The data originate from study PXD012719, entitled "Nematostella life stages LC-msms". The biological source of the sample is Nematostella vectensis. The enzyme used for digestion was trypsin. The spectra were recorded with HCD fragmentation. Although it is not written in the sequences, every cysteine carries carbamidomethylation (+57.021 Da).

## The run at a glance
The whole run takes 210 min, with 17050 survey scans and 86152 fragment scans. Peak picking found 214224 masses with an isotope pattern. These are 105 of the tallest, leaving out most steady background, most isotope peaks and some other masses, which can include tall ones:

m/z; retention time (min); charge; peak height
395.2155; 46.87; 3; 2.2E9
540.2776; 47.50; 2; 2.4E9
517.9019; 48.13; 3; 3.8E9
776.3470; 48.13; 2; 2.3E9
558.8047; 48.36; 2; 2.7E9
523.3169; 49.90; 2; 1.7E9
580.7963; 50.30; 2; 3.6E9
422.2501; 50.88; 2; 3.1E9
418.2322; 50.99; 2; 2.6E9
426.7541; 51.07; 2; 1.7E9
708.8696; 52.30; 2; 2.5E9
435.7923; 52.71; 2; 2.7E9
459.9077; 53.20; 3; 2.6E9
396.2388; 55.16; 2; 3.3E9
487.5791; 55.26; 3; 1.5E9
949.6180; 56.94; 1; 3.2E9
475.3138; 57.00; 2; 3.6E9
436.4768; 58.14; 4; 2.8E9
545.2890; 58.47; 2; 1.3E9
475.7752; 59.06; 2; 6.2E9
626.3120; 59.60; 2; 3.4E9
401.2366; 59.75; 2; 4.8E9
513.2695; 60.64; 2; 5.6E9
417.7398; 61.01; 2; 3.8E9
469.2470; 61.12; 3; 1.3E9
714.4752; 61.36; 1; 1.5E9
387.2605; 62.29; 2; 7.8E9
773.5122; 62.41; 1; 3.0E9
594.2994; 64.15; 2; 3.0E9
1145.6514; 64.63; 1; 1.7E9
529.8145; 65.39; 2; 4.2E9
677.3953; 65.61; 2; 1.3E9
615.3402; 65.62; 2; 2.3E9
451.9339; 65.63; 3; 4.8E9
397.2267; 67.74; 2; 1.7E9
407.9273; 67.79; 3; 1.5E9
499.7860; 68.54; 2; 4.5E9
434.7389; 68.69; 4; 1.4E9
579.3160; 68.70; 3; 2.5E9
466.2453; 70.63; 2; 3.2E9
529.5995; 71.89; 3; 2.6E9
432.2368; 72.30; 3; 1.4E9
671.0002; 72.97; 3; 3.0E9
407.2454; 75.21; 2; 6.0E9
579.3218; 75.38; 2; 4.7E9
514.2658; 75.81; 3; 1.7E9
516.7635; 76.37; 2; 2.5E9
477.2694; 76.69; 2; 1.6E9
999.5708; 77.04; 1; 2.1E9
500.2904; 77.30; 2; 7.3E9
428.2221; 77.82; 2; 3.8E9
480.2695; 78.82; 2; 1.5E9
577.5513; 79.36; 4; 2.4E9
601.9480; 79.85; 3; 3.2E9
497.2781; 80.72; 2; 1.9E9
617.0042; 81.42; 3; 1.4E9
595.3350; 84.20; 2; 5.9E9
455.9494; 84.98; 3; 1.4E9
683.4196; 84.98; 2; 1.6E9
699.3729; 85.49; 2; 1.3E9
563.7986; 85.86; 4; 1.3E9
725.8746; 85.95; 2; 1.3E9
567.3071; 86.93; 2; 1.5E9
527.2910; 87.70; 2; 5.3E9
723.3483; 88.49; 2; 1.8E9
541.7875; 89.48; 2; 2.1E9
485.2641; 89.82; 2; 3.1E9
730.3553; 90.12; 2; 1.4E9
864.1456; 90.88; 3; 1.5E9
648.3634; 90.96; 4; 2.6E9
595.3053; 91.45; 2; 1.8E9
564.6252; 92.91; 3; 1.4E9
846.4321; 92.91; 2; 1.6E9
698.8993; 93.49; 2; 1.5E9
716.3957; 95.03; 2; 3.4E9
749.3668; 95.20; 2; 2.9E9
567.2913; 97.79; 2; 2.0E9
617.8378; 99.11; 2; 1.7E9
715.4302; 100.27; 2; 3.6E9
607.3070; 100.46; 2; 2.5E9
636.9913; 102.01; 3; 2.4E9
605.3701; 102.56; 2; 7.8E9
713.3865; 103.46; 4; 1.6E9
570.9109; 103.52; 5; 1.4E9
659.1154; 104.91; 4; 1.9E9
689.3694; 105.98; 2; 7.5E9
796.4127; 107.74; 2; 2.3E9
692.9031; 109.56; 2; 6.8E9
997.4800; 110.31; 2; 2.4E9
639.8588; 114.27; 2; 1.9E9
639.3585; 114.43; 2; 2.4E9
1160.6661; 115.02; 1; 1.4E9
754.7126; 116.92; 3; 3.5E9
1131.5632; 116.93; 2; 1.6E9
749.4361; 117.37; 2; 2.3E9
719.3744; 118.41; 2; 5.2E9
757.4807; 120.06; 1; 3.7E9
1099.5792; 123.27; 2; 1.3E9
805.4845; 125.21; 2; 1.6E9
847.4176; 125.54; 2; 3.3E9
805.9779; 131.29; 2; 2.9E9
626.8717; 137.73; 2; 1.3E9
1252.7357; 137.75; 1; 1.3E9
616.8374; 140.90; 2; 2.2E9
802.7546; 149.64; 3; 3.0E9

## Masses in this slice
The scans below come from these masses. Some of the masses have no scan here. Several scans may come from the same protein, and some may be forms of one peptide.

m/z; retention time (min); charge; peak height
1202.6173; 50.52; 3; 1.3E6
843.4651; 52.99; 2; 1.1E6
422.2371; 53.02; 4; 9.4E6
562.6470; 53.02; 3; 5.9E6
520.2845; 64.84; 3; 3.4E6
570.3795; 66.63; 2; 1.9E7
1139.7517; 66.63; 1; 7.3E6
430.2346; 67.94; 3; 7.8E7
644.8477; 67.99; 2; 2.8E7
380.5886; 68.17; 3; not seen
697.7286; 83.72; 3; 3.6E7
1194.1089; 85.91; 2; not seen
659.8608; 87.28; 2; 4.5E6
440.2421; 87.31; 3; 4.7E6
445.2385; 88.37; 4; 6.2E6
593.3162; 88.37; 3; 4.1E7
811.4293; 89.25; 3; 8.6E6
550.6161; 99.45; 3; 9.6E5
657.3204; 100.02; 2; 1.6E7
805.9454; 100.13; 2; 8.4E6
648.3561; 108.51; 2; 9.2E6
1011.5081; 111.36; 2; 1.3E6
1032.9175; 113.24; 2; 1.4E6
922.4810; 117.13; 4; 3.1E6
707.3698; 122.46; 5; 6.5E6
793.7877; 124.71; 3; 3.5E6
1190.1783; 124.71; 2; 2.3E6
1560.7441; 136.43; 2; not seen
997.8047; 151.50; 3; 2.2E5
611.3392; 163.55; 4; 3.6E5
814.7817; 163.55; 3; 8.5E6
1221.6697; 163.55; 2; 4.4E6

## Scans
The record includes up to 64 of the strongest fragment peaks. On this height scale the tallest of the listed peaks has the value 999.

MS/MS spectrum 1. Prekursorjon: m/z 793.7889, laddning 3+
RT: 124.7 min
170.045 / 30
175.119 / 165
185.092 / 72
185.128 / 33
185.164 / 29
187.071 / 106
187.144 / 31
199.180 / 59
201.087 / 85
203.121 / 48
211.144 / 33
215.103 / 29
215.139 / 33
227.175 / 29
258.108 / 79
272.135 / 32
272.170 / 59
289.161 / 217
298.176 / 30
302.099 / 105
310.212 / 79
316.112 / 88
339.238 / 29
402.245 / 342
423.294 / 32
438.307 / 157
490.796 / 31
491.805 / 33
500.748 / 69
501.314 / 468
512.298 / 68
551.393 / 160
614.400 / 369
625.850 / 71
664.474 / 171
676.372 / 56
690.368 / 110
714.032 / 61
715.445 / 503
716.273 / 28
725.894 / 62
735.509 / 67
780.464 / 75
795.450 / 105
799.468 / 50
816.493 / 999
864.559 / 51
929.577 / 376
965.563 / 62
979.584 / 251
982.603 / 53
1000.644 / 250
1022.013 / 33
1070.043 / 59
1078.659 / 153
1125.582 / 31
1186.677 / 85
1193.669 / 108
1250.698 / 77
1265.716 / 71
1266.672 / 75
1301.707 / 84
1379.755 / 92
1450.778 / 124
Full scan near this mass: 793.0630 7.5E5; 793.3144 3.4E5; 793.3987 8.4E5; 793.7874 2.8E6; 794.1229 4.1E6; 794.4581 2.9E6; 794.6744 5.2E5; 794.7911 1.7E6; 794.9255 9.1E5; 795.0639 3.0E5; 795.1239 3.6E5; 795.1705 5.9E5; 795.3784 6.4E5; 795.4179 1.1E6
Top hit: KPLVIIAEDVDGEALTTLVLNR
Reliability: secure
Alternatives: n/a
Peak assignments: {"175.119": "y1", "289.161": "y2", "402.245": "y3", "501.314": "y4", "614.400": "y5", "715.445": "y6", "816.493": "y7", "929.577": "y8", "1186.677": "y11", "1301.707": "y12", "339.238": "b3", "438.307": "b4", "551.393": "b5", "664.474": "b6", "735.509": "b7", "864.559": "b8", "979.584": "b9", "1078.659": "b10", "1193.669": "b11", "1250.698": "b12", "625.850": "b12++", "1379.755": "b13", "690.368": "b13++", "1450.778": "b14", "725.894": "b14++", "272.135": "y2-NH3", "799.468": "y7-NH3", "982.603": "y9-H2O", "491.805": "y9-H2O++", "211.144": "b4-NH3++", "185.128": "internal IA", "187.071": "internal GE", "187.144": "internal LT-CO", "199.180": "internal II-CO", "201.087": "internal AE", "215.103": "internal DV", "215.139": "internal LT", "227.175": "internal II", "258.108": "internal GEA", "302.099": "internal DGE", "310.212": "internal PLV", "316.112": "internal AED", "423.294": "internal PLVI"}

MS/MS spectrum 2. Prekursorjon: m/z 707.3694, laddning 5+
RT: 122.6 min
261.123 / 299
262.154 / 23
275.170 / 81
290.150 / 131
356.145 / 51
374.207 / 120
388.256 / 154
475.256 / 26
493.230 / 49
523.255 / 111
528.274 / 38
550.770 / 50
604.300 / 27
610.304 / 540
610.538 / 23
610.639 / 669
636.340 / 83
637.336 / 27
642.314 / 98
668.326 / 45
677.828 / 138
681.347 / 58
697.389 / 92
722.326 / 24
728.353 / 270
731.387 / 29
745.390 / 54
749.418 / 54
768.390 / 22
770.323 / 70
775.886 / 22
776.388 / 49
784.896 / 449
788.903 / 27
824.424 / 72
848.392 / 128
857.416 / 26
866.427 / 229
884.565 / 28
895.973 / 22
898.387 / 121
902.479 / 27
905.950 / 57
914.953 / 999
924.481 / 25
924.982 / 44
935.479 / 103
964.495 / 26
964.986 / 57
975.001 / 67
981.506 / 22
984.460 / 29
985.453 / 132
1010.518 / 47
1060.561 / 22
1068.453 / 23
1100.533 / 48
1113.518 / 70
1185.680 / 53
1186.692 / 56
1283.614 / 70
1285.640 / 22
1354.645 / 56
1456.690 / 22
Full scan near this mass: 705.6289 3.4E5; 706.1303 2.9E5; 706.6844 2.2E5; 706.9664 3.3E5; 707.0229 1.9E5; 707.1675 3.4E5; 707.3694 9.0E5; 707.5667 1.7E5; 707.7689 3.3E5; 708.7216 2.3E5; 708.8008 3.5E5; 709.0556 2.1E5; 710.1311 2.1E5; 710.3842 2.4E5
Top hit: MSKPVTTPEEIAQVATISANGDKNIGELISSAMK as its M+2 isotope
Reliability: probable
Alternatives: n/a
Peak assignments: {"523.255": "y5", "636.340": "y6", "749.418": "y7", "935.479": "y9", "788.903": "y15++", "824.424": "y16++", "924.481": "y18++", "975.001": "y19++", "1010.518": "y20++", "745.390": "b7", "1100.533": "b10", "550.770": "b10++", "261.123": "y2-NH3", "637.336": "y12-NH3++", "728.353": "b7-NH3", "924.982": "y18++ isotope"}

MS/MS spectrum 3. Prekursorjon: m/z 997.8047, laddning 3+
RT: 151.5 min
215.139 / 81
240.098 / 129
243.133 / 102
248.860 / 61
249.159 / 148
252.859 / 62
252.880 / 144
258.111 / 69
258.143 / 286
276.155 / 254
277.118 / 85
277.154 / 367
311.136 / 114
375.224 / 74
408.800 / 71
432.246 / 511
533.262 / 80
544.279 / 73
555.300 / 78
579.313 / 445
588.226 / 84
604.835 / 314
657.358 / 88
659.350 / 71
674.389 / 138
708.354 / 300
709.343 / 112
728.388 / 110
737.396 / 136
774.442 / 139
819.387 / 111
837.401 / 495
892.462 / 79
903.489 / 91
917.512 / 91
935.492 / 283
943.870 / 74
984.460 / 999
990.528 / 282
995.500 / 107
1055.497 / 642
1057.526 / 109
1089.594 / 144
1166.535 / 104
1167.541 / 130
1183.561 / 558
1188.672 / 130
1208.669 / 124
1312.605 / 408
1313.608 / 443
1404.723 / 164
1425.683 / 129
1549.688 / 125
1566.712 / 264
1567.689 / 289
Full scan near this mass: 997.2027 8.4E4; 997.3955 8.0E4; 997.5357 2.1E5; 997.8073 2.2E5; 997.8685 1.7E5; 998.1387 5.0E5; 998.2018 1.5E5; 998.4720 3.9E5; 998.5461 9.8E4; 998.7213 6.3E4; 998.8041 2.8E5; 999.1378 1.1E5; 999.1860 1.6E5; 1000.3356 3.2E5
Top hit: LYIGNLNFNSDEGEIEQAFEEFGVEK
Reliability: secure
Alternatives: n/a
Peak assignments: {"276.155": "y2", "375.224": "y3", "432.246": "y4", "579.313": "y5", "708.354": "y6", "837.401": "y7", "984.460": "y8", "1055.497": "y9", "1183.561": "y10", "1312.605": "y11", "1425.683": "y12", "277.154": "b2", "674.389": "b6", "935.492": "b8", "1566.712": "b14", "258.143": "y2-H2O", "819.387": "y7-H2O", "1166.535": "y10-NH3", "544.279": "b5-NH3", "657.358": "b6-NH3", "1549.688": "b14-NH3", "249.159": "a2", "215.139": "internal EI-CO", "243.133": "internal EI", "277.118": "internal FE", "1167.541": "y10-NH3 isotope", "1313.608": "y11 isotope"}

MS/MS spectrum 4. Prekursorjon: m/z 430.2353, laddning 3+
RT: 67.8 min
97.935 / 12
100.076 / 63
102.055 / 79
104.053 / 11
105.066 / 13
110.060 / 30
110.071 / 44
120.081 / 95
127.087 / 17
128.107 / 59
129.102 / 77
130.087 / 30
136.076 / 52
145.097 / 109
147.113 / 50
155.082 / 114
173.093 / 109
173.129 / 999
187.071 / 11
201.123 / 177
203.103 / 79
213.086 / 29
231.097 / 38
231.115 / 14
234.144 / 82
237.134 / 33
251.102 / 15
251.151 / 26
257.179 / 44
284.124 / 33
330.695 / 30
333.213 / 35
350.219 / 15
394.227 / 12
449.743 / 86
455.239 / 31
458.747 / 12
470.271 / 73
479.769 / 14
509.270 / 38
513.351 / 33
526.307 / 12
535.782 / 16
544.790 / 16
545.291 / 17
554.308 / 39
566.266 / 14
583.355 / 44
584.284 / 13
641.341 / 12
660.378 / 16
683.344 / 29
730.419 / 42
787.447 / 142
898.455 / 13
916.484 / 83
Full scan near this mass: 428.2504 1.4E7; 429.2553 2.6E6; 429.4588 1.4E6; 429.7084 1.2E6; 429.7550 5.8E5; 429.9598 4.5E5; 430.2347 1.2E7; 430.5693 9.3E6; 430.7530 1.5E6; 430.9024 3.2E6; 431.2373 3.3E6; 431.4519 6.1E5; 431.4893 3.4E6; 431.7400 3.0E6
Top hit: SIATEGFLHVSK
Reliability: secure
Alternatives: n/a
Peak assignments: {"147.113": "y1", "234.144": "y2", "333.213": "y3", "470.271": "y4", "583.355": "y5", "730.419": "y6", "787.447": "y7", "394.227": "y7++", "916.484": "y8", "458.747": "y8++", "509.270": "y9++", "544.790": "y10++", "201.123": "b2", "129.102": "y1-H2O", "130.087": "y1-NH3", "449.743": "y8-H2O++", "535.782": "y10-H2O++", "173.129": "a2", "145.097": "internal AT-CO", "155.082": "internal AT-H2O", "173.093": "internal AT", "187.071": "internal EG", "203.103": "internal TE-CO", "213.086": "internal TE-H2O", "231.097": "internal TE", "237.134": "internal HV", "251.151": "internal LH", "350.219": "internal LHV", "455.239": "internal GFLH", "102.055": "Imm-E", "110.071": "Imm-H", "120.081": "Imm-F", "545.291": "y10++ isotope"}

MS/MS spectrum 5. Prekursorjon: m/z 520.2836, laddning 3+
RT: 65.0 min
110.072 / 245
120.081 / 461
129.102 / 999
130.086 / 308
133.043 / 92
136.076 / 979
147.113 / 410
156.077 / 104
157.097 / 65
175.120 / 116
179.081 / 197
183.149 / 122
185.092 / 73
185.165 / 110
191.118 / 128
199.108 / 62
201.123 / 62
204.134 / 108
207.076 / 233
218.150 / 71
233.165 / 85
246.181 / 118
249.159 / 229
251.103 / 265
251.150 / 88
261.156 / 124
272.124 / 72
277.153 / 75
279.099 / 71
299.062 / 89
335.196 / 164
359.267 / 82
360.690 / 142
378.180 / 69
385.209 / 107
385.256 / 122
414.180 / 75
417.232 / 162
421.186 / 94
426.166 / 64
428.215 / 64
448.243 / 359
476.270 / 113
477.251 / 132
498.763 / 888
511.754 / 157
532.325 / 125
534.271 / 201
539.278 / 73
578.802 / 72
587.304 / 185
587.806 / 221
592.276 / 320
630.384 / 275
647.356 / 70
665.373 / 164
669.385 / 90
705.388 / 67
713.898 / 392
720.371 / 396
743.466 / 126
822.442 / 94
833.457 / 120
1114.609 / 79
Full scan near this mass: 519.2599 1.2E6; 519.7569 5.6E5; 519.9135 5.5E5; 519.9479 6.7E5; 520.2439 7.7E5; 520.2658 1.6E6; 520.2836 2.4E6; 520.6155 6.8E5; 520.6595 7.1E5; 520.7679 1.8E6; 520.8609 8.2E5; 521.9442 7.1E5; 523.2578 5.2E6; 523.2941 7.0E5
Top hit: MPSKDQQLGVDLVK as its M+1 isotope
Reliability: secure
Alternatives: n/a
Peak assignments: {"147.113": "y1", "246.181": "y2", "359.267": "y3", "630.384": "y6", "743.466": "y7", "1114.609": "y10", "665.373": "y12++", "713.898": "y13++", "476.270": "y13+++", "129.102": "y1-H2O", "130.086": "y1-NH3", "705.388": "y13-NH3++"}

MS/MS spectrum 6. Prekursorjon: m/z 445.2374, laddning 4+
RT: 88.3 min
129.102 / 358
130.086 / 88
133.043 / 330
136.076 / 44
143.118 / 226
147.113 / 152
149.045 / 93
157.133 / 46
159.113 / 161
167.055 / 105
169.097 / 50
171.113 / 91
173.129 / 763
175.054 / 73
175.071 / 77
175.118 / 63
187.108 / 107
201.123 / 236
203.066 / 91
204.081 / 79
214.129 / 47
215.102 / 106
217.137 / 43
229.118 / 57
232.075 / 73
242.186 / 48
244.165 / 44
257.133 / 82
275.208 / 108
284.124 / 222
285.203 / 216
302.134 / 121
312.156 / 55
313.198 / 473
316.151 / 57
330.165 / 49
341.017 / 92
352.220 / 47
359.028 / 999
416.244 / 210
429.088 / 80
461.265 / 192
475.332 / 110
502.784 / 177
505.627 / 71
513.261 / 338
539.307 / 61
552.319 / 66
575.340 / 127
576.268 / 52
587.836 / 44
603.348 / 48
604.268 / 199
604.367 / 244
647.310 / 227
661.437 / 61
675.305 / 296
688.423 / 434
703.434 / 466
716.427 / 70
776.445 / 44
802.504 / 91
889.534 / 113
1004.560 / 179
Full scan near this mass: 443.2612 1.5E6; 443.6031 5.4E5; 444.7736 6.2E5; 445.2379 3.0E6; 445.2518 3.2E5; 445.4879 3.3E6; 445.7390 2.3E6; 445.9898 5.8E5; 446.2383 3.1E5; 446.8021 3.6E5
Top hit: RGVMCAVDSVVESLKK
Reliability: secure
Alternatives: n/a
Peak assignments: {"147.113": "y1", "275.208": "y2", "159.113": "y4+++", "604.367": "y5", "703.434": "y6", "352.220": "y6++", "802.504": "y7", "889.534": "y8", "1004.560": "y9", "502.784": "y9++", "552.319": "y10++", "587.836": "y11++", "214.129": "b2", "313.198": "b3", "604.268": "b5", "675.305": "b6", "129.102": "y1-H2O", "130.086": "y1-NH3", "285.203": "a3", "647.310": "a6", "284.124": "internal VDS-H2O", "302.134": "internal VDS", "312.156": "internal ESL-H2O", "316.151": "internal VES", "330.165": "internal ESL", "133.043": "Imm-C(cam)"}

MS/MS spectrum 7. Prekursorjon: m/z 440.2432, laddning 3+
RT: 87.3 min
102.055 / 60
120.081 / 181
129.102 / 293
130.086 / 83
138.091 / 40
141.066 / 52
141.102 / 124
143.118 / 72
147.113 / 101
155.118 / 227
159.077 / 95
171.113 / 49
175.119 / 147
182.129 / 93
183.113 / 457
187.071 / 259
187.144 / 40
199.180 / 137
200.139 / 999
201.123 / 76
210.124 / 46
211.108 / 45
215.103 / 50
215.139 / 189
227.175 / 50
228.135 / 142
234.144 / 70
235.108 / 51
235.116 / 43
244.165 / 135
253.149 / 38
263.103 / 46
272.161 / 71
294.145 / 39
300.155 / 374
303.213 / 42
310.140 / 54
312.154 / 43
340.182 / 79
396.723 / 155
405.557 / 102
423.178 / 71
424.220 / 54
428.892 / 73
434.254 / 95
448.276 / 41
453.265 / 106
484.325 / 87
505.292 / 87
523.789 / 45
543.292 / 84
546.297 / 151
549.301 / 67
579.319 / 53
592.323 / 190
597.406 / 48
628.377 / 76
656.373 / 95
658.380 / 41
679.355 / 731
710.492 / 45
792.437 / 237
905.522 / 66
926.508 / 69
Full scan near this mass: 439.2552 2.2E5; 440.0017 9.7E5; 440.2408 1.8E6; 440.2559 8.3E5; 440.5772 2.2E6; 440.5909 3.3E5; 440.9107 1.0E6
Top hit: NIGELISSAMKR
Reliability: secure
Alternatives: n/a
Peak assignments: {"175.119": "y1", "303.213": "y2", "434.254": "y3", "505.292": "y4", "253.149": "y4++", "592.323": "y5", "679.355": "y6", "340.182": "y6++", "792.437": "y7", "396.723": "y7++", "905.522": "y8", "453.265": "y8++", "546.297": "y10++", "228.135": "b2", "210.124": "b2-H2O", "211.108": "b2-NH3", "200.139": "a2", "141.066": "internal SA-H2O", "143.118": "internal IG-CO", "159.077": "internal SA", "171.113": "internal IG", "183.113": "internal IS-H2O", "187.071": "internal GE", "199.180": "internal LI-CO", "201.123": "internal IS", "227.175": "internal LI", "300.155": "internal IGE", "102.055": "Imm-E"}

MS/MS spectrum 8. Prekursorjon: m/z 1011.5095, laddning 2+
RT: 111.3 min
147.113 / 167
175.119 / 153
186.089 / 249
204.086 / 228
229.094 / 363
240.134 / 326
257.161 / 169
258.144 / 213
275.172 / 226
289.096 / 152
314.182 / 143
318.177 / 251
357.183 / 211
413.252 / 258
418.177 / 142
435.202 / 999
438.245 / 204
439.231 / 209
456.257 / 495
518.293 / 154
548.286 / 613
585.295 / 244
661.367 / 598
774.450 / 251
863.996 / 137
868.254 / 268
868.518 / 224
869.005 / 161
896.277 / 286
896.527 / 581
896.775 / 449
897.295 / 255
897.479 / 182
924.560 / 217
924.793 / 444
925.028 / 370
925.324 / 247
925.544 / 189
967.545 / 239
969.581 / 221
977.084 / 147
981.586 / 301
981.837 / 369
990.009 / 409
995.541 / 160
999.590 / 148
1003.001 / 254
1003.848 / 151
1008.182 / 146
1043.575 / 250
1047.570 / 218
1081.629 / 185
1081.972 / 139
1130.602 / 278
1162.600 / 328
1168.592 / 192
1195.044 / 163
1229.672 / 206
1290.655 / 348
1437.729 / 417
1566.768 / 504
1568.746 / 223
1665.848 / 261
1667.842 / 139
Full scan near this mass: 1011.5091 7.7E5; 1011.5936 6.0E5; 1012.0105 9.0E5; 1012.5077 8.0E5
Top hit: (carb)-GQKVEFQDCLLLLCQK
Reliability: probable
Alternatives: n/a
Peak assignments: {"147.113": "y1", "275.172": "y2", "435.202": "y3", "548.286": "y4", "661.367": "y5", "774.450": "y6", "1047.570": "y8", "1162.600": "y9", "1290.655": "y10", "1437.729": "y11", "1566.768": "y12", "1665.848": "y13", "897.479": "y14++", "229.094": "b2", "357.183": "b3", "456.257": "b4", "585.295": "b5", "257.161": "y2-H2O", "258.144": "y2-NH3", "418.177": "y3-NH3", "438.245": "b4-H2O", "439.231": "b4-NH3", "1003.001": "prec-NH3++", "289.096": "internal CQ"}

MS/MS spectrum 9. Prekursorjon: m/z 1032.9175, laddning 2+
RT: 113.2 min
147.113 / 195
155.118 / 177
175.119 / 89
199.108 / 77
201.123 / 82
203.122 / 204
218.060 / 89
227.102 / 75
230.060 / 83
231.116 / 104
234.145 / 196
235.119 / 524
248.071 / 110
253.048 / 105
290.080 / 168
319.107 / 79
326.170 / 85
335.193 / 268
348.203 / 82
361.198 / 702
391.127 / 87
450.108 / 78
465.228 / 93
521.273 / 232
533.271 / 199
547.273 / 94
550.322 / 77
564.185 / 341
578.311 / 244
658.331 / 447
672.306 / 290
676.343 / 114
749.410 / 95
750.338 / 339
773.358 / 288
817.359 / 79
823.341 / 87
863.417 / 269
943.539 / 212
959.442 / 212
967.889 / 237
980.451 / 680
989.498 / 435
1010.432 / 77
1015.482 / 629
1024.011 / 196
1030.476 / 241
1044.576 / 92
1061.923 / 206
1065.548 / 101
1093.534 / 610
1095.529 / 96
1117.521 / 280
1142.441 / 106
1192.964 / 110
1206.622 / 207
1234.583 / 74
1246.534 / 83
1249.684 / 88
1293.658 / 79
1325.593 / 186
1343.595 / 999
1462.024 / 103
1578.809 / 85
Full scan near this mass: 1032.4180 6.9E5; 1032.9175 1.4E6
Top hit: no peptide assigned

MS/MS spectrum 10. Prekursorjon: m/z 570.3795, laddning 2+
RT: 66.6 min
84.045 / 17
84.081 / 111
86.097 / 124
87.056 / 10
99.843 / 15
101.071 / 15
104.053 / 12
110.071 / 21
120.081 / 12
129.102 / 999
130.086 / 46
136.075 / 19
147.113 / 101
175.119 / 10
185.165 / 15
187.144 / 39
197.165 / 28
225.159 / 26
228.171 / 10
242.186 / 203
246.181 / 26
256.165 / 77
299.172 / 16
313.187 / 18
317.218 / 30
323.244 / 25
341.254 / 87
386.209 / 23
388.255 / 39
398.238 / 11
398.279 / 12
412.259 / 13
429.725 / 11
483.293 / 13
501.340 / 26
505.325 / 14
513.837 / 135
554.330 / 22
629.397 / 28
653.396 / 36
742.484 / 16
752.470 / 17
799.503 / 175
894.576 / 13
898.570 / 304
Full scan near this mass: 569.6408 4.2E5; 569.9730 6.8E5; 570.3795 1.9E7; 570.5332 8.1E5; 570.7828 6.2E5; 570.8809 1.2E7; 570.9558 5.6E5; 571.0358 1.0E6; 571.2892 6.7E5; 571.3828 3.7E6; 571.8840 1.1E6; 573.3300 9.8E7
Top hit: LKVGLQIAAVK
Reliability: secure
Alternatives: n/a
Peak assignments: {"147.113": "y1", "246.181": "y2", "317.218": "y3", "388.255": "y4", "501.340": "y5", "629.397": "y6", "742.484": "y7", "799.503": "y8", "898.570": "y9", "513.837": "y10++", "242.186": "b2", "341.254": "b3", "398.279": "b4", "894.576": "b9", "129.102": "y1-H2O", "130.086": "y1-NH3", "228.171": "y2-H2O", "505.325": "y10-NH3++", "225.159": "b2-NH3", "323.244": "b3-H2O", "256.165": "internal IAA", "299.172": "internal GLQ", "313.187": "internal QIA", "398.238": "internal VGLQ", "84.045": "Imm-Q-NH3", "84.081": "Imm-K-NH3", "86.097": "Imm-L/I", "101.071": "Imm-Q"}

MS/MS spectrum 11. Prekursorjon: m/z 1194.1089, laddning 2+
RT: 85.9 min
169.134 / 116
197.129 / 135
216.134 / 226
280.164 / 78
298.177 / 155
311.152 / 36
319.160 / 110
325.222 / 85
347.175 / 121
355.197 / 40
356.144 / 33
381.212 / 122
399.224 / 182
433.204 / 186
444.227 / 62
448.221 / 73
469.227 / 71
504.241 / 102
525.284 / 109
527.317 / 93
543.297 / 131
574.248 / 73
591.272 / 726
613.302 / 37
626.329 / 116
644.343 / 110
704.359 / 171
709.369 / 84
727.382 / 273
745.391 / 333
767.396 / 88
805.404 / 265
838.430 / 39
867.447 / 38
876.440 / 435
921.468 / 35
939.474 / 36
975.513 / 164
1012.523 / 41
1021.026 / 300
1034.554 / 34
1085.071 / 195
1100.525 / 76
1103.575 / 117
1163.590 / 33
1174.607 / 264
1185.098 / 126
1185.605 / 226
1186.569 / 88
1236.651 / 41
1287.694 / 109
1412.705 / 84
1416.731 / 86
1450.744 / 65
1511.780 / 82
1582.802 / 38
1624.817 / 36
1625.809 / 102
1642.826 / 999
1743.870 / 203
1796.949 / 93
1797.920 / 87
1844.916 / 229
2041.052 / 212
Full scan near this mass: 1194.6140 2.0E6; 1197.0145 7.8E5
Top hit: MSKPVTTPEEIAQVATISANGDK
Reliability: secure
Alternatives: n/a
Peak assignments: {"319.160": "y3", "433.204": "y4", "504.241": "y5", "591.272": "y6", "704.359": "y7", "805.404": "y8", "876.440": "y9", "975.513": "y10", "1103.575": "y11", "1174.607": "y12", "1287.694": "y13", "1416.731": "y14", "1642.826": "y16", "1743.870": "y17", "1844.916": "y18", "2041.052": "y20", "1021.026": "y20++", "1085.071": "y21++", "347.175": "b3", "444.227": "b4", "543.297": "b5", "644.343": "b6", "745.391": "b7", "1100.525": "b10", "1412.705": "b13", "1511.780": "b14", "1582.802": "b15", "1796.949": "b17", "574.248": "y6-NH3", "1624.817": "y16-H2O", "1625.809": "y16-NH3", "1012.523": "y20-NH3++", "525.284": "b5-H2O", "626.329": "b6-H2O", "727.382": "b7-H2O", "1185.098": "prec-H2O++", "1185.605": "prec-NH3++", "169.134": "internal PV-CO", "197.129": "internal PV", "216.134": "internal SK", "280.164": "internal PVT-H2O", "298.177": "internal PVT", "325.222": "internal KPV", "356.144": "internal PEE", "399.224": "internal PVTT", "469.227": "internal PEEI"}

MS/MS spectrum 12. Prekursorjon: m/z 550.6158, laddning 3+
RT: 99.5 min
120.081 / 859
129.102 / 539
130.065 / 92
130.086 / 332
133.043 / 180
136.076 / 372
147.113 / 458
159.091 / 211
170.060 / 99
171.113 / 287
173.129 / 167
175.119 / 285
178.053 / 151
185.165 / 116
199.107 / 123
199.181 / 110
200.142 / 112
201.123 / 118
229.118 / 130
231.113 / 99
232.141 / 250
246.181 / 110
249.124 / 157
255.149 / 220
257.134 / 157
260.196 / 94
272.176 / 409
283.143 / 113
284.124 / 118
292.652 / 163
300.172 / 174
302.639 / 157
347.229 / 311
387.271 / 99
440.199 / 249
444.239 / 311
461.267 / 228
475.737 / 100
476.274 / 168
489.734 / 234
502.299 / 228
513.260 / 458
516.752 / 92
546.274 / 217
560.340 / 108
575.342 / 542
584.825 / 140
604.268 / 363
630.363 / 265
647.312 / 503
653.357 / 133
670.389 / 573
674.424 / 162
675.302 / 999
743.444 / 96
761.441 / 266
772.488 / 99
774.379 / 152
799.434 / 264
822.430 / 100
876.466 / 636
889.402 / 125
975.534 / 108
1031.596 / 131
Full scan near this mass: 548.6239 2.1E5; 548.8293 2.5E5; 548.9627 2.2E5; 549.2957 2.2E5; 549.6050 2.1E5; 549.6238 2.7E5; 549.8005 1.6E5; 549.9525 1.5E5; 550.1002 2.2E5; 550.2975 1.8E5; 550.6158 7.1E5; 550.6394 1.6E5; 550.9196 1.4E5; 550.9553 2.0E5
Compared with scan 6, this peptide measures about 128.09 Da lighter. Recurring here: that scan's b5, b6 and y1. Shifted by that mass: scan 6's y5 to 476.274 (y4 here), y6 to 575.342 (y5 here), y8 to 761.441 (y7 here), y9 to 876.466 (y8 here).
Top hit: RGVMCAVDSVVESLK
Reliability: secure
Alternatives: n/a
Peak assignments: {"147.113": "y1", "260.196": "y2", "347.229": "y3", "476.274": "y4", "575.342": "y5", "761.441": "y7", "876.466": "y8", "975.534": "y9", "444.239": "b4", "604.268": "b5", "302.639": "b5++", "675.302": "b6", "774.379": "b7", "889.402": "b8", "129.102": "y1-H2O", "130.086": "y1-NH3", "647.312": "a6", "133.043": "Imm-C(cam)"}

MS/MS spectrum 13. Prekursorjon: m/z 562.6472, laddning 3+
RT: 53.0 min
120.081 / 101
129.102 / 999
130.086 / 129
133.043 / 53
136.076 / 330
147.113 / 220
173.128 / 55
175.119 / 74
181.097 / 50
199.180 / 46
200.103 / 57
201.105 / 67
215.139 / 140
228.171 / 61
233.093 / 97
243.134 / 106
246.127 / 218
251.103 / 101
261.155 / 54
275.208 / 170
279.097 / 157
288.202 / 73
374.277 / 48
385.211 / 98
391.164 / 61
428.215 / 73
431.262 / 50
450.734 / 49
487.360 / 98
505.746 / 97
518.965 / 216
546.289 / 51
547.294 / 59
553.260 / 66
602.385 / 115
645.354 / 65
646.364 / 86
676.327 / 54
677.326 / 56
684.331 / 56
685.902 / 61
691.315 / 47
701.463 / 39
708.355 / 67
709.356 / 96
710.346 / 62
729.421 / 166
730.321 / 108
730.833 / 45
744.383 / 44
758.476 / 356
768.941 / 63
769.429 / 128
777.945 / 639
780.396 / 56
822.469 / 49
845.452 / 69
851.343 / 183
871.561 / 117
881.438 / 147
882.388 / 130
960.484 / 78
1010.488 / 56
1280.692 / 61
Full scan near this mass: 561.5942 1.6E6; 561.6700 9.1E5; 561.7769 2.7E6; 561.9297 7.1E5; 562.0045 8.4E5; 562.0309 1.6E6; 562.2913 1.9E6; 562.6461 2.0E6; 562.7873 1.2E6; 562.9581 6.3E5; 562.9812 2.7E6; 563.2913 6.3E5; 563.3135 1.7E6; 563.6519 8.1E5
Top hit: MPSKDQQLGVDLVKK
Reliability: secure
Alternatives: n/a
Peak assignments: {"147.113": "y1", "275.208": "y2", "374.277": "y3", "487.360": "y4", "602.385": "y5", "758.476": "y7", "871.561": "y8", "685.902": "y12++", "729.421": "y13++", "777.945": "y14++", "518.965": "y14+++", "129.102": "y1-H2O", "130.086": "y1-NH3", "768.941": "y14-H2O++", "769.429": "y14-NH3++", "201.105": "a2", "428.215": "internal PSKD", "684.331": "internal PSKDQQ"}

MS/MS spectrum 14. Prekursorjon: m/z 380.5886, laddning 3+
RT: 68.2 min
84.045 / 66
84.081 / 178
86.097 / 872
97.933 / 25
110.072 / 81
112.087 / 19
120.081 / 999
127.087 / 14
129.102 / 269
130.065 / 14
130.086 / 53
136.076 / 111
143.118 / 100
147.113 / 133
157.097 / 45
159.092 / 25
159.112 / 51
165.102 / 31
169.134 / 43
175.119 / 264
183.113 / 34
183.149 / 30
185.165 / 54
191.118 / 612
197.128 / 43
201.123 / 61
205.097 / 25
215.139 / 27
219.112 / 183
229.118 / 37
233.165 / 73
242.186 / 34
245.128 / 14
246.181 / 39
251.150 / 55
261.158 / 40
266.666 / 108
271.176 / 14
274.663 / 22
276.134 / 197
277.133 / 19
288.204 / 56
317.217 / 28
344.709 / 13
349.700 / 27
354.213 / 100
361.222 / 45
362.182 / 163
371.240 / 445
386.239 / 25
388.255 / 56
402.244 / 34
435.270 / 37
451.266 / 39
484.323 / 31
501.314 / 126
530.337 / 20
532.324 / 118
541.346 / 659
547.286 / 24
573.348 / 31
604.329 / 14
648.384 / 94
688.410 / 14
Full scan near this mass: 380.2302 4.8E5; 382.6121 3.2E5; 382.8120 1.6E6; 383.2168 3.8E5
The same neutral mass as scan 10, at another charge, but 2 min later. Recurring here: scan 10's b2, y1, y2, y3 and y4.
Top hit: LKVGLQIAAVK
Reliability: secure
Alternatives: n/a
Peak assignments: {"147.113": "y1", "246.181": "y2", "317.217": "y3", "159.112": "y3++", "388.255": "y4", "242.186": "b2", "129.102": "y1-H2O", "130.086": "y1-NH3", "84.045": "Imm-Q-NH3", "84.081": "Imm-K-NH3", "86.097": "Imm-L/I"}
Probable second peptide in the scan: AFGIPVR, charge 2, m/z 380.23; its peaks: y1 175.119, b2 219.112, b3 276.134, y3 371.240, y4 484.323, y5 541.346, y6 688.410

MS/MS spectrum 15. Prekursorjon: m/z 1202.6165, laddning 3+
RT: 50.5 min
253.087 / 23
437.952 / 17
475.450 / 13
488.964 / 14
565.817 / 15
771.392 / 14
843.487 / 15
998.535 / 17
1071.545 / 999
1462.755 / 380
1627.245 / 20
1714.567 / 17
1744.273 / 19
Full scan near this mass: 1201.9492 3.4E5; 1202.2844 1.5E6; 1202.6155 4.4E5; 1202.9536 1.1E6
Top hit: no peptide assigned

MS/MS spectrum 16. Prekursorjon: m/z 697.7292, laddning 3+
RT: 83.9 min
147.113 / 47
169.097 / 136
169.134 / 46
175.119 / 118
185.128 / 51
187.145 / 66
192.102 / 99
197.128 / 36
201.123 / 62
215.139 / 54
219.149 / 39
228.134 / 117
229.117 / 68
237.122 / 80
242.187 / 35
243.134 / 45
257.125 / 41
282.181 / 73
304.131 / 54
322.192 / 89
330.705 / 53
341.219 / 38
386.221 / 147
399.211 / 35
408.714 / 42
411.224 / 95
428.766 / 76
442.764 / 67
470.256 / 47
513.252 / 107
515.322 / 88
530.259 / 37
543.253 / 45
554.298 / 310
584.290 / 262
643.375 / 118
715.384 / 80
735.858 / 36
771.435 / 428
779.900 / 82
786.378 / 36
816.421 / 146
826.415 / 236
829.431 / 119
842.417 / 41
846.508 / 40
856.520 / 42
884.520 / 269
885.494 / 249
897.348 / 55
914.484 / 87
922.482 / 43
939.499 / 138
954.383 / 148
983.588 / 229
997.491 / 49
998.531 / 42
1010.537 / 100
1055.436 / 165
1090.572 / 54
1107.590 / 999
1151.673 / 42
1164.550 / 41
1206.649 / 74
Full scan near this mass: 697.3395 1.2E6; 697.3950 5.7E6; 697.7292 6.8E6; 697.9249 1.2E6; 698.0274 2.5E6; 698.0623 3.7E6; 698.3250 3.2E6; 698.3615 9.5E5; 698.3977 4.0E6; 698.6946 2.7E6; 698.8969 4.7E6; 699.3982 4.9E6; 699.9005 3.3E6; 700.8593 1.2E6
Top hit: KISSVQQIVPALELANSHR as its M+1 isotope
Reliability: secure
Alternatives: n/a
Peak assignments: {"175.119": "y1", "399.211": "y3", "513.252": "y4", "584.290": "y5", "826.415": "y7", "939.499": "y8", "470.256": "y8++", "1010.537": "y9", "1107.590": "y10", "554.298": "y10++", "1206.649": "y11", "242.187": "b2", "515.322": "b5", "643.375": "b6", "322.192": "b6++", "771.435": "b7", "386.221": "b7++", "884.520": "b8", "442.764": "b8++", "983.588": "b9", "1151.673": "b11", "922.482": "y8-NH3", "1090.572": "y10-NH3", "856.520": "a8", "169.097": "internal PA", "169.134": "internal VP-CO", "185.128": "internal AL", "197.128": "internal VP", "201.123": "internal IS", "215.139": "internal LE-CO", "228.134": "internal VQ", "243.134": "internal LE", "257.125": "internal QQ", "282.181": "internal PAL", "341.219": "internal QIV", "411.224": "internal PALE"}

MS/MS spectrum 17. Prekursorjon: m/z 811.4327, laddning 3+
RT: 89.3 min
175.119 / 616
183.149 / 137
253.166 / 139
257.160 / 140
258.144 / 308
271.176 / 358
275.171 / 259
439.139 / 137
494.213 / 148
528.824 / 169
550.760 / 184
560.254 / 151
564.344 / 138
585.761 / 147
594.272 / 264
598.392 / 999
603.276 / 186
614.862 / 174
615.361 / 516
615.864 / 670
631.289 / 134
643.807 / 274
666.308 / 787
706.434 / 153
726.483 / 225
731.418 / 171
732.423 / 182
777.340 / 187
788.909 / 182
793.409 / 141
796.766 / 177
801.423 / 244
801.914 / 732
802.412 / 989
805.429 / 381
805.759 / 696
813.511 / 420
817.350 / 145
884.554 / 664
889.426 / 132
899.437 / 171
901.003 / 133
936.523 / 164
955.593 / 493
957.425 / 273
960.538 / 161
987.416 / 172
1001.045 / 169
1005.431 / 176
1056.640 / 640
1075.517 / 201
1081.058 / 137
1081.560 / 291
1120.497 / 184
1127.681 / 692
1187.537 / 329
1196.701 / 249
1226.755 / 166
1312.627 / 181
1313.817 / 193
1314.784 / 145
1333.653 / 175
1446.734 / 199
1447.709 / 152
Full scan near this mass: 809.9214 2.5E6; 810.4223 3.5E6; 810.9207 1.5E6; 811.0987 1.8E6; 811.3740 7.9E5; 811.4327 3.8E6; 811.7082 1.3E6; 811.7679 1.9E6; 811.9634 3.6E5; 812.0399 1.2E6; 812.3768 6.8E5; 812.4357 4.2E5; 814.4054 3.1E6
Top hit: unassigned

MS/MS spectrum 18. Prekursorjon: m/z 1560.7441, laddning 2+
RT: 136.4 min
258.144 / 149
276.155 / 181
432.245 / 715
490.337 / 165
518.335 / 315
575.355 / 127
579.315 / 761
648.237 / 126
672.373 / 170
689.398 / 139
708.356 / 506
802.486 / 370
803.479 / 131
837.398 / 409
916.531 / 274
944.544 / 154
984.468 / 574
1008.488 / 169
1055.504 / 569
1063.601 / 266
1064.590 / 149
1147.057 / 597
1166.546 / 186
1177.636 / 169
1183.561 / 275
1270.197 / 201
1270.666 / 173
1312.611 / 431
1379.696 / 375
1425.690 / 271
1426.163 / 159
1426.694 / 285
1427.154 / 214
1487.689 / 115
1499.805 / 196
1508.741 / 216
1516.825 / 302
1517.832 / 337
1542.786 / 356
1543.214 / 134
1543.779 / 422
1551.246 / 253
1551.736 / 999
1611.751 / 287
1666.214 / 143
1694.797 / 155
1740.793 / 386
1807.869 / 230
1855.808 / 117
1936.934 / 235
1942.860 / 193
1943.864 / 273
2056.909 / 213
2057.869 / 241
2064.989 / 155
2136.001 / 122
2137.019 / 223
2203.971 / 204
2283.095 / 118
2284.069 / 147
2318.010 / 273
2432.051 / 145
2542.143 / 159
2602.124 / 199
Top hit: KLYIGNLNFNSDEGEIEQAFEEFGVEK as its M+1 isotope
Reliability: secure
Alternatives: n/a
Peak assignments: {"276.155": "y2", "432.245": "y4", "579.315": "y5", "708.356": "y6", "837.398": "y7", "984.468": "y8", "1055.504": "y9", "1183.561": "y10", "1312.611": "y11", "1425.690": "y12", "1611.751": "y14", "1740.793": "y15", "1855.808": "y16", "1942.860": "y17", "2056.909": "y18", "2203.971": "y19", "2318.010": "y20", "518.335": "b4", "575.355": "b5", "689.398": "b6", "802.486": "b7", "916.531": "b8", "1063.601": "b9", "1177.636": "b10", "1379.696": "b12", "1508.741": "b13", "1694.797": "b15", "1807.869": "b16", "1936.934": "b17", "2064.989": "b18", "2136.001": "b19", "2283.095": "b20", "258.144": "y2-H2O", "1166.546": "y10-NH3", "1487.689": "y26-NH3++", "672.373": "b6-NH3", "490.337": "a4", "1551.246": "prec-H2O++", "1551.736": "prec-NH3++", "1426.694": "y12 isotope", "1943.864": "y17 isotope", "2137.019": "b19 isotope"}

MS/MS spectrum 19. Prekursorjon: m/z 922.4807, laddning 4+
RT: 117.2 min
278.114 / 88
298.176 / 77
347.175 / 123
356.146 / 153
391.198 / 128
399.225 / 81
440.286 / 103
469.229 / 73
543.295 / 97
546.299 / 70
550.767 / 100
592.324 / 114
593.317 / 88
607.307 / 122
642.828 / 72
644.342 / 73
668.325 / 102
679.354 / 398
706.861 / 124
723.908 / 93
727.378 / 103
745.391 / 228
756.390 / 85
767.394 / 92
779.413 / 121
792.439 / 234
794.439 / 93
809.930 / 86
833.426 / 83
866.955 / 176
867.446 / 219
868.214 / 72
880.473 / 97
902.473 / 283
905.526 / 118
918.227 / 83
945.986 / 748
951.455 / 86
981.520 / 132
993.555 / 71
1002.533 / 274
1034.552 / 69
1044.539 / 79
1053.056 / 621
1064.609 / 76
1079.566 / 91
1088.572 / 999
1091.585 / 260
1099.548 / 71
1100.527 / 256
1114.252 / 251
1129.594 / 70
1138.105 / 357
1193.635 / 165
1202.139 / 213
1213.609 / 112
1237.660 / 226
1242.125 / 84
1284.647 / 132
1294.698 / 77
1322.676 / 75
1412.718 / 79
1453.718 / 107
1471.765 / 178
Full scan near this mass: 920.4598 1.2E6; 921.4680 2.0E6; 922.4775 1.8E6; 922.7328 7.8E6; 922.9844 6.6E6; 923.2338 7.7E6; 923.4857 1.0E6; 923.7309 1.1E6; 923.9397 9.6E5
Relative to scan 11, this peptide measures about 1299.69 Da heavier. Shared peaks include that scan's b3, b5, b6, b7, b10 and b13.
Top hit: MSKPVTTPEEIAQVATISANGDKNIGELISSAMKR
Reliability: secure
Alternatives: n/a
Peak assignments: {"592.324": "y5", "679.354": "y6", "792.439": "y7", "905.526": "y8", "1091.585": "y10", "546.299": "y10++", "723.908": "y13++", "809.930": "y15++", "866.955": "y16++", "902.473": "y17++", "945.986": "y18++", "1002.533": "y19++", "1053.056": "y20++", "1088.572": "y21++", "1138.105": "y22++", "1202.139": "y23++", "1237.660": "y24++", "1471.765": "y28++", "981.520": "y28+++", "1114.252": "y32+++", "347.175": "b3", "543.295": "b5", "644.342": "b6", "745.391": "b7", "1100.527": "b10", "550.767": "b10++", "1213.609": "b11", "607.307": "b11++", "1284.647": "b12", "642.828": "b12++", "1412.718": "b13", "706.861": "b13++", "756.390": "b14++", "1242.125": "b24++", "1044.539": "y20-NH3++", "1079.566": "y21-H2O++", "1129.594": "y22-NH3++", "1193.635": "y23-NH3++", "727.378": "b7-H2O", "833.426": "b16-H2O++", "918.227": "prec-NH3++++", "298.176": "internal PVT", "356.146": "internal PEE", "399.225": "internal PVTT", "469.229": "internal PEEI", "668.325": "internal PEEIAQ"}

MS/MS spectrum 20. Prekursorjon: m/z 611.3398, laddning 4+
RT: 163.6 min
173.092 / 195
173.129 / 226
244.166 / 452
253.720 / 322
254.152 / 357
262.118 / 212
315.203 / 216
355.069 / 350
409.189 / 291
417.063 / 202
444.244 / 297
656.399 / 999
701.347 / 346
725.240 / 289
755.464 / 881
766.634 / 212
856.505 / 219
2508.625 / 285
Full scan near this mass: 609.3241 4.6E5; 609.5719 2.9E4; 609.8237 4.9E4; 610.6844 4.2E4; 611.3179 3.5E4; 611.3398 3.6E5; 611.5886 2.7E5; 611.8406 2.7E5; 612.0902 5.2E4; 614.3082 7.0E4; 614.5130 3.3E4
Top hit: TAITDAAGVASLLTTAETVIVEAPK
Reliability: probable
Alternatives: n/a
Peak assignments: {"244.166": "y2", "315.203": "y3", "444.244": "y4", "656.399": "y6", "755.464": "y7", "173.092": "b2", "701.347": "b8"}

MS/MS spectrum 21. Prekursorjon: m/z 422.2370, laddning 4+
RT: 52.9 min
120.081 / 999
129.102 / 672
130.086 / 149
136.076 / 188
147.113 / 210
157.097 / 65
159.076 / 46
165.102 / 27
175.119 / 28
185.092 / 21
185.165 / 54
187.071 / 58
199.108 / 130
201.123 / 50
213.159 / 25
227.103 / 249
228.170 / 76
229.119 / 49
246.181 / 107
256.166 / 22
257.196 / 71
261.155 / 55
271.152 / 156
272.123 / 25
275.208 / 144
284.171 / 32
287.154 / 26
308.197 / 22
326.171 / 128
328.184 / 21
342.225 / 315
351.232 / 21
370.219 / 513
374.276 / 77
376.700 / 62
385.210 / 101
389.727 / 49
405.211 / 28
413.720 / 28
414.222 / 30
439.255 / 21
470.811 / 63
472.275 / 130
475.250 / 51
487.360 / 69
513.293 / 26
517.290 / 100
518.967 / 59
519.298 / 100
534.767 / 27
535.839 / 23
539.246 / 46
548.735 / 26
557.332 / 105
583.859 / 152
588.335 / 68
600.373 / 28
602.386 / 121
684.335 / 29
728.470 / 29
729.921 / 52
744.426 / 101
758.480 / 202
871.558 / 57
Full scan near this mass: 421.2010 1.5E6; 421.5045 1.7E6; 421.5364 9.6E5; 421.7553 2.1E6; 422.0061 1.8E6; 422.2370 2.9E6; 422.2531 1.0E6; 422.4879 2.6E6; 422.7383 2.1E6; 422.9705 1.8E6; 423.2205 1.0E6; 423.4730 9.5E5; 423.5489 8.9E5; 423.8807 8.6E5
Same neutral mass as scan 13, in a different charge state and at about the same time. Recurring here: that scan's y1, y2, y3, y4, y5, y7, y8 and y14+++.
Top hit: MPSKDQQLGVDLVKK
Reliability: secure
Alternatives: n/a
Peak assignments: {"147.113": "y1", "275.208": "y2", "374.276": "y3", "487.360": "y4", "602.386": "y5", "351.232": "y6++", "758.480": "y7", "871.558": "y8", "518.967": "y14+++", "129.102": "y1-H2O", "130.086": "y1-NH3", "257.196": "y2-H2O", "342.225": "y6-H2O++", "272.123": "internal GVD", "328.184": "internal VDL", "385.210": "internal LGVD", "684.335": "internal PSKDQQ", "519.298": "y14+++ isotope"}

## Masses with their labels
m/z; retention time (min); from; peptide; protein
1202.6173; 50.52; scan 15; not assigned; -
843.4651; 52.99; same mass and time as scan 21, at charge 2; MPSKDQQLGVDLVKK; Heat shock protein 60 (A7RHS7)
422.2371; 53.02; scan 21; MPSKDQQLGVDLVKK; Heat shock protein 60 (A7RHS7)
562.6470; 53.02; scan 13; MPSKDQQLGVDLVKK; Heat shock protein 60 (A7RHS7)
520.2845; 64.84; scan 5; MPSKDQQLGVDLVK as its M+1 isotope; Heat shock protein 60 (A7RHS7)
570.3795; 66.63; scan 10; LKVGLQIAAVK; Heat shock protein 60 (A7RHS7)
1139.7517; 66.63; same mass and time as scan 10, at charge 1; LKVGLQIAAVK; Heat shock protein 60 (A7RHS7)
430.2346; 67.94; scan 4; SIATEGFLHVSK; Heat shock protein 60 (A7RHS7)
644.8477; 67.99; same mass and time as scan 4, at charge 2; SIATEGFLHVSK; Heat shock protein 60 (A7RHS7)
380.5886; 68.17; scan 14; LKVGLQIAAVK; Heat shock protein 60 (A7RHS7)
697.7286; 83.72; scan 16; KISSVQQIVPALELANSHR as its M+1 isotope; Heat shock protein 60 (A7RHS7)
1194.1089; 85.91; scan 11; MSKPVTTPEEIAQVATISANGDK; Heat shock protein 60 (A7RHS7)
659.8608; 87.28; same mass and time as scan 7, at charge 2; NIGELISSAMKR; Heat shock protein 60 (A7RHS7)
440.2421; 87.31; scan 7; NIGELISSAMKR; Heat shock protein 60 (A7RHS7)
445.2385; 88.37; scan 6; RGVMCAVDSVVESLKK; Heat shock protein 60 (A7RHS7)
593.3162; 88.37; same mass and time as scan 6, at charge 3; RGVMCAVDSVVESLKK; Heat shock protein 60 (A7RHS7)
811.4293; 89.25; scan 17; not assigned; -
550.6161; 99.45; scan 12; RGVMCAVDSVVESLK; Heat shock protein 60 (A7RHS7)
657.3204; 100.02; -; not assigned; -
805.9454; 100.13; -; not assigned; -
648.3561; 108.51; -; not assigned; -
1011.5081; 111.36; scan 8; (carb)-GQKVEFQDCLLLLCQK; Heat shock protein 60 (A7RHS7)
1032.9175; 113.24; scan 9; not assigned; -
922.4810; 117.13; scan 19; MSKPVTTPEEIAQVATISANGDKNIGELISSAMKR; Heat shock protein 60 (A7RHS7)
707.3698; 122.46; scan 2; MSKPVTTPEEIAQVATISANGDKNIGELISSAMK as its M+2 isotope; Heat shock protein 60 (A7RHS7)
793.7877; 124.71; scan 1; KPLVIIAEDVDGEALTTLVLNR; Heat shock protein 60 (A7RHS7)
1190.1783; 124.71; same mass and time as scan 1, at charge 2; KPLVIIAEDVDGEALTTLVLNR; Heat shock protein 60 (A7RHS7)
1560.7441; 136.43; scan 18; KLYIGNLNFNSDEGEIEQAFEEFGVEK as its M+1 isotope; RRM domain-containing protein (A7SV94)
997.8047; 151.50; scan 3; LYIGNLNFNSDEGEIEQAFEEFGVEK; RRM domain-containing protein (A7SV94)
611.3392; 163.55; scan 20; TAITDAAGVASLLTTAETVIVEAPK; Heat shock protein 60 (A7RHS7)
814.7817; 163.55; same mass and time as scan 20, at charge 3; TAITDAAGVASLLTTAETVIVEAPK; Heat shock protein 60 (A7RHS7)
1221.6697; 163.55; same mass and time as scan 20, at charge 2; TAITDAAGVASLLTTAETVIVEAPK; Heat shock protein 60 (A7RHS7)

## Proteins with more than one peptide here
- Scans 1, 2, 4, 5, 6, 7, 8, 10, 11, 12, 13, 14, 16, 19, 20 and 21: 14 peptides of Heat shock protein 60 (NEMVEDRAFT_v1g178049, A7RHS7). These scans cover residues 132-143, 152-202, 244-311, 466-480 and 537-561 of its 587 residues.
- Scans 3 and 18: 2 peptides of RRM domain-containing protein (NEMVEDRAFT_v1g133819, A7SV94). These scans cover residues 10-36 of its 81 residues.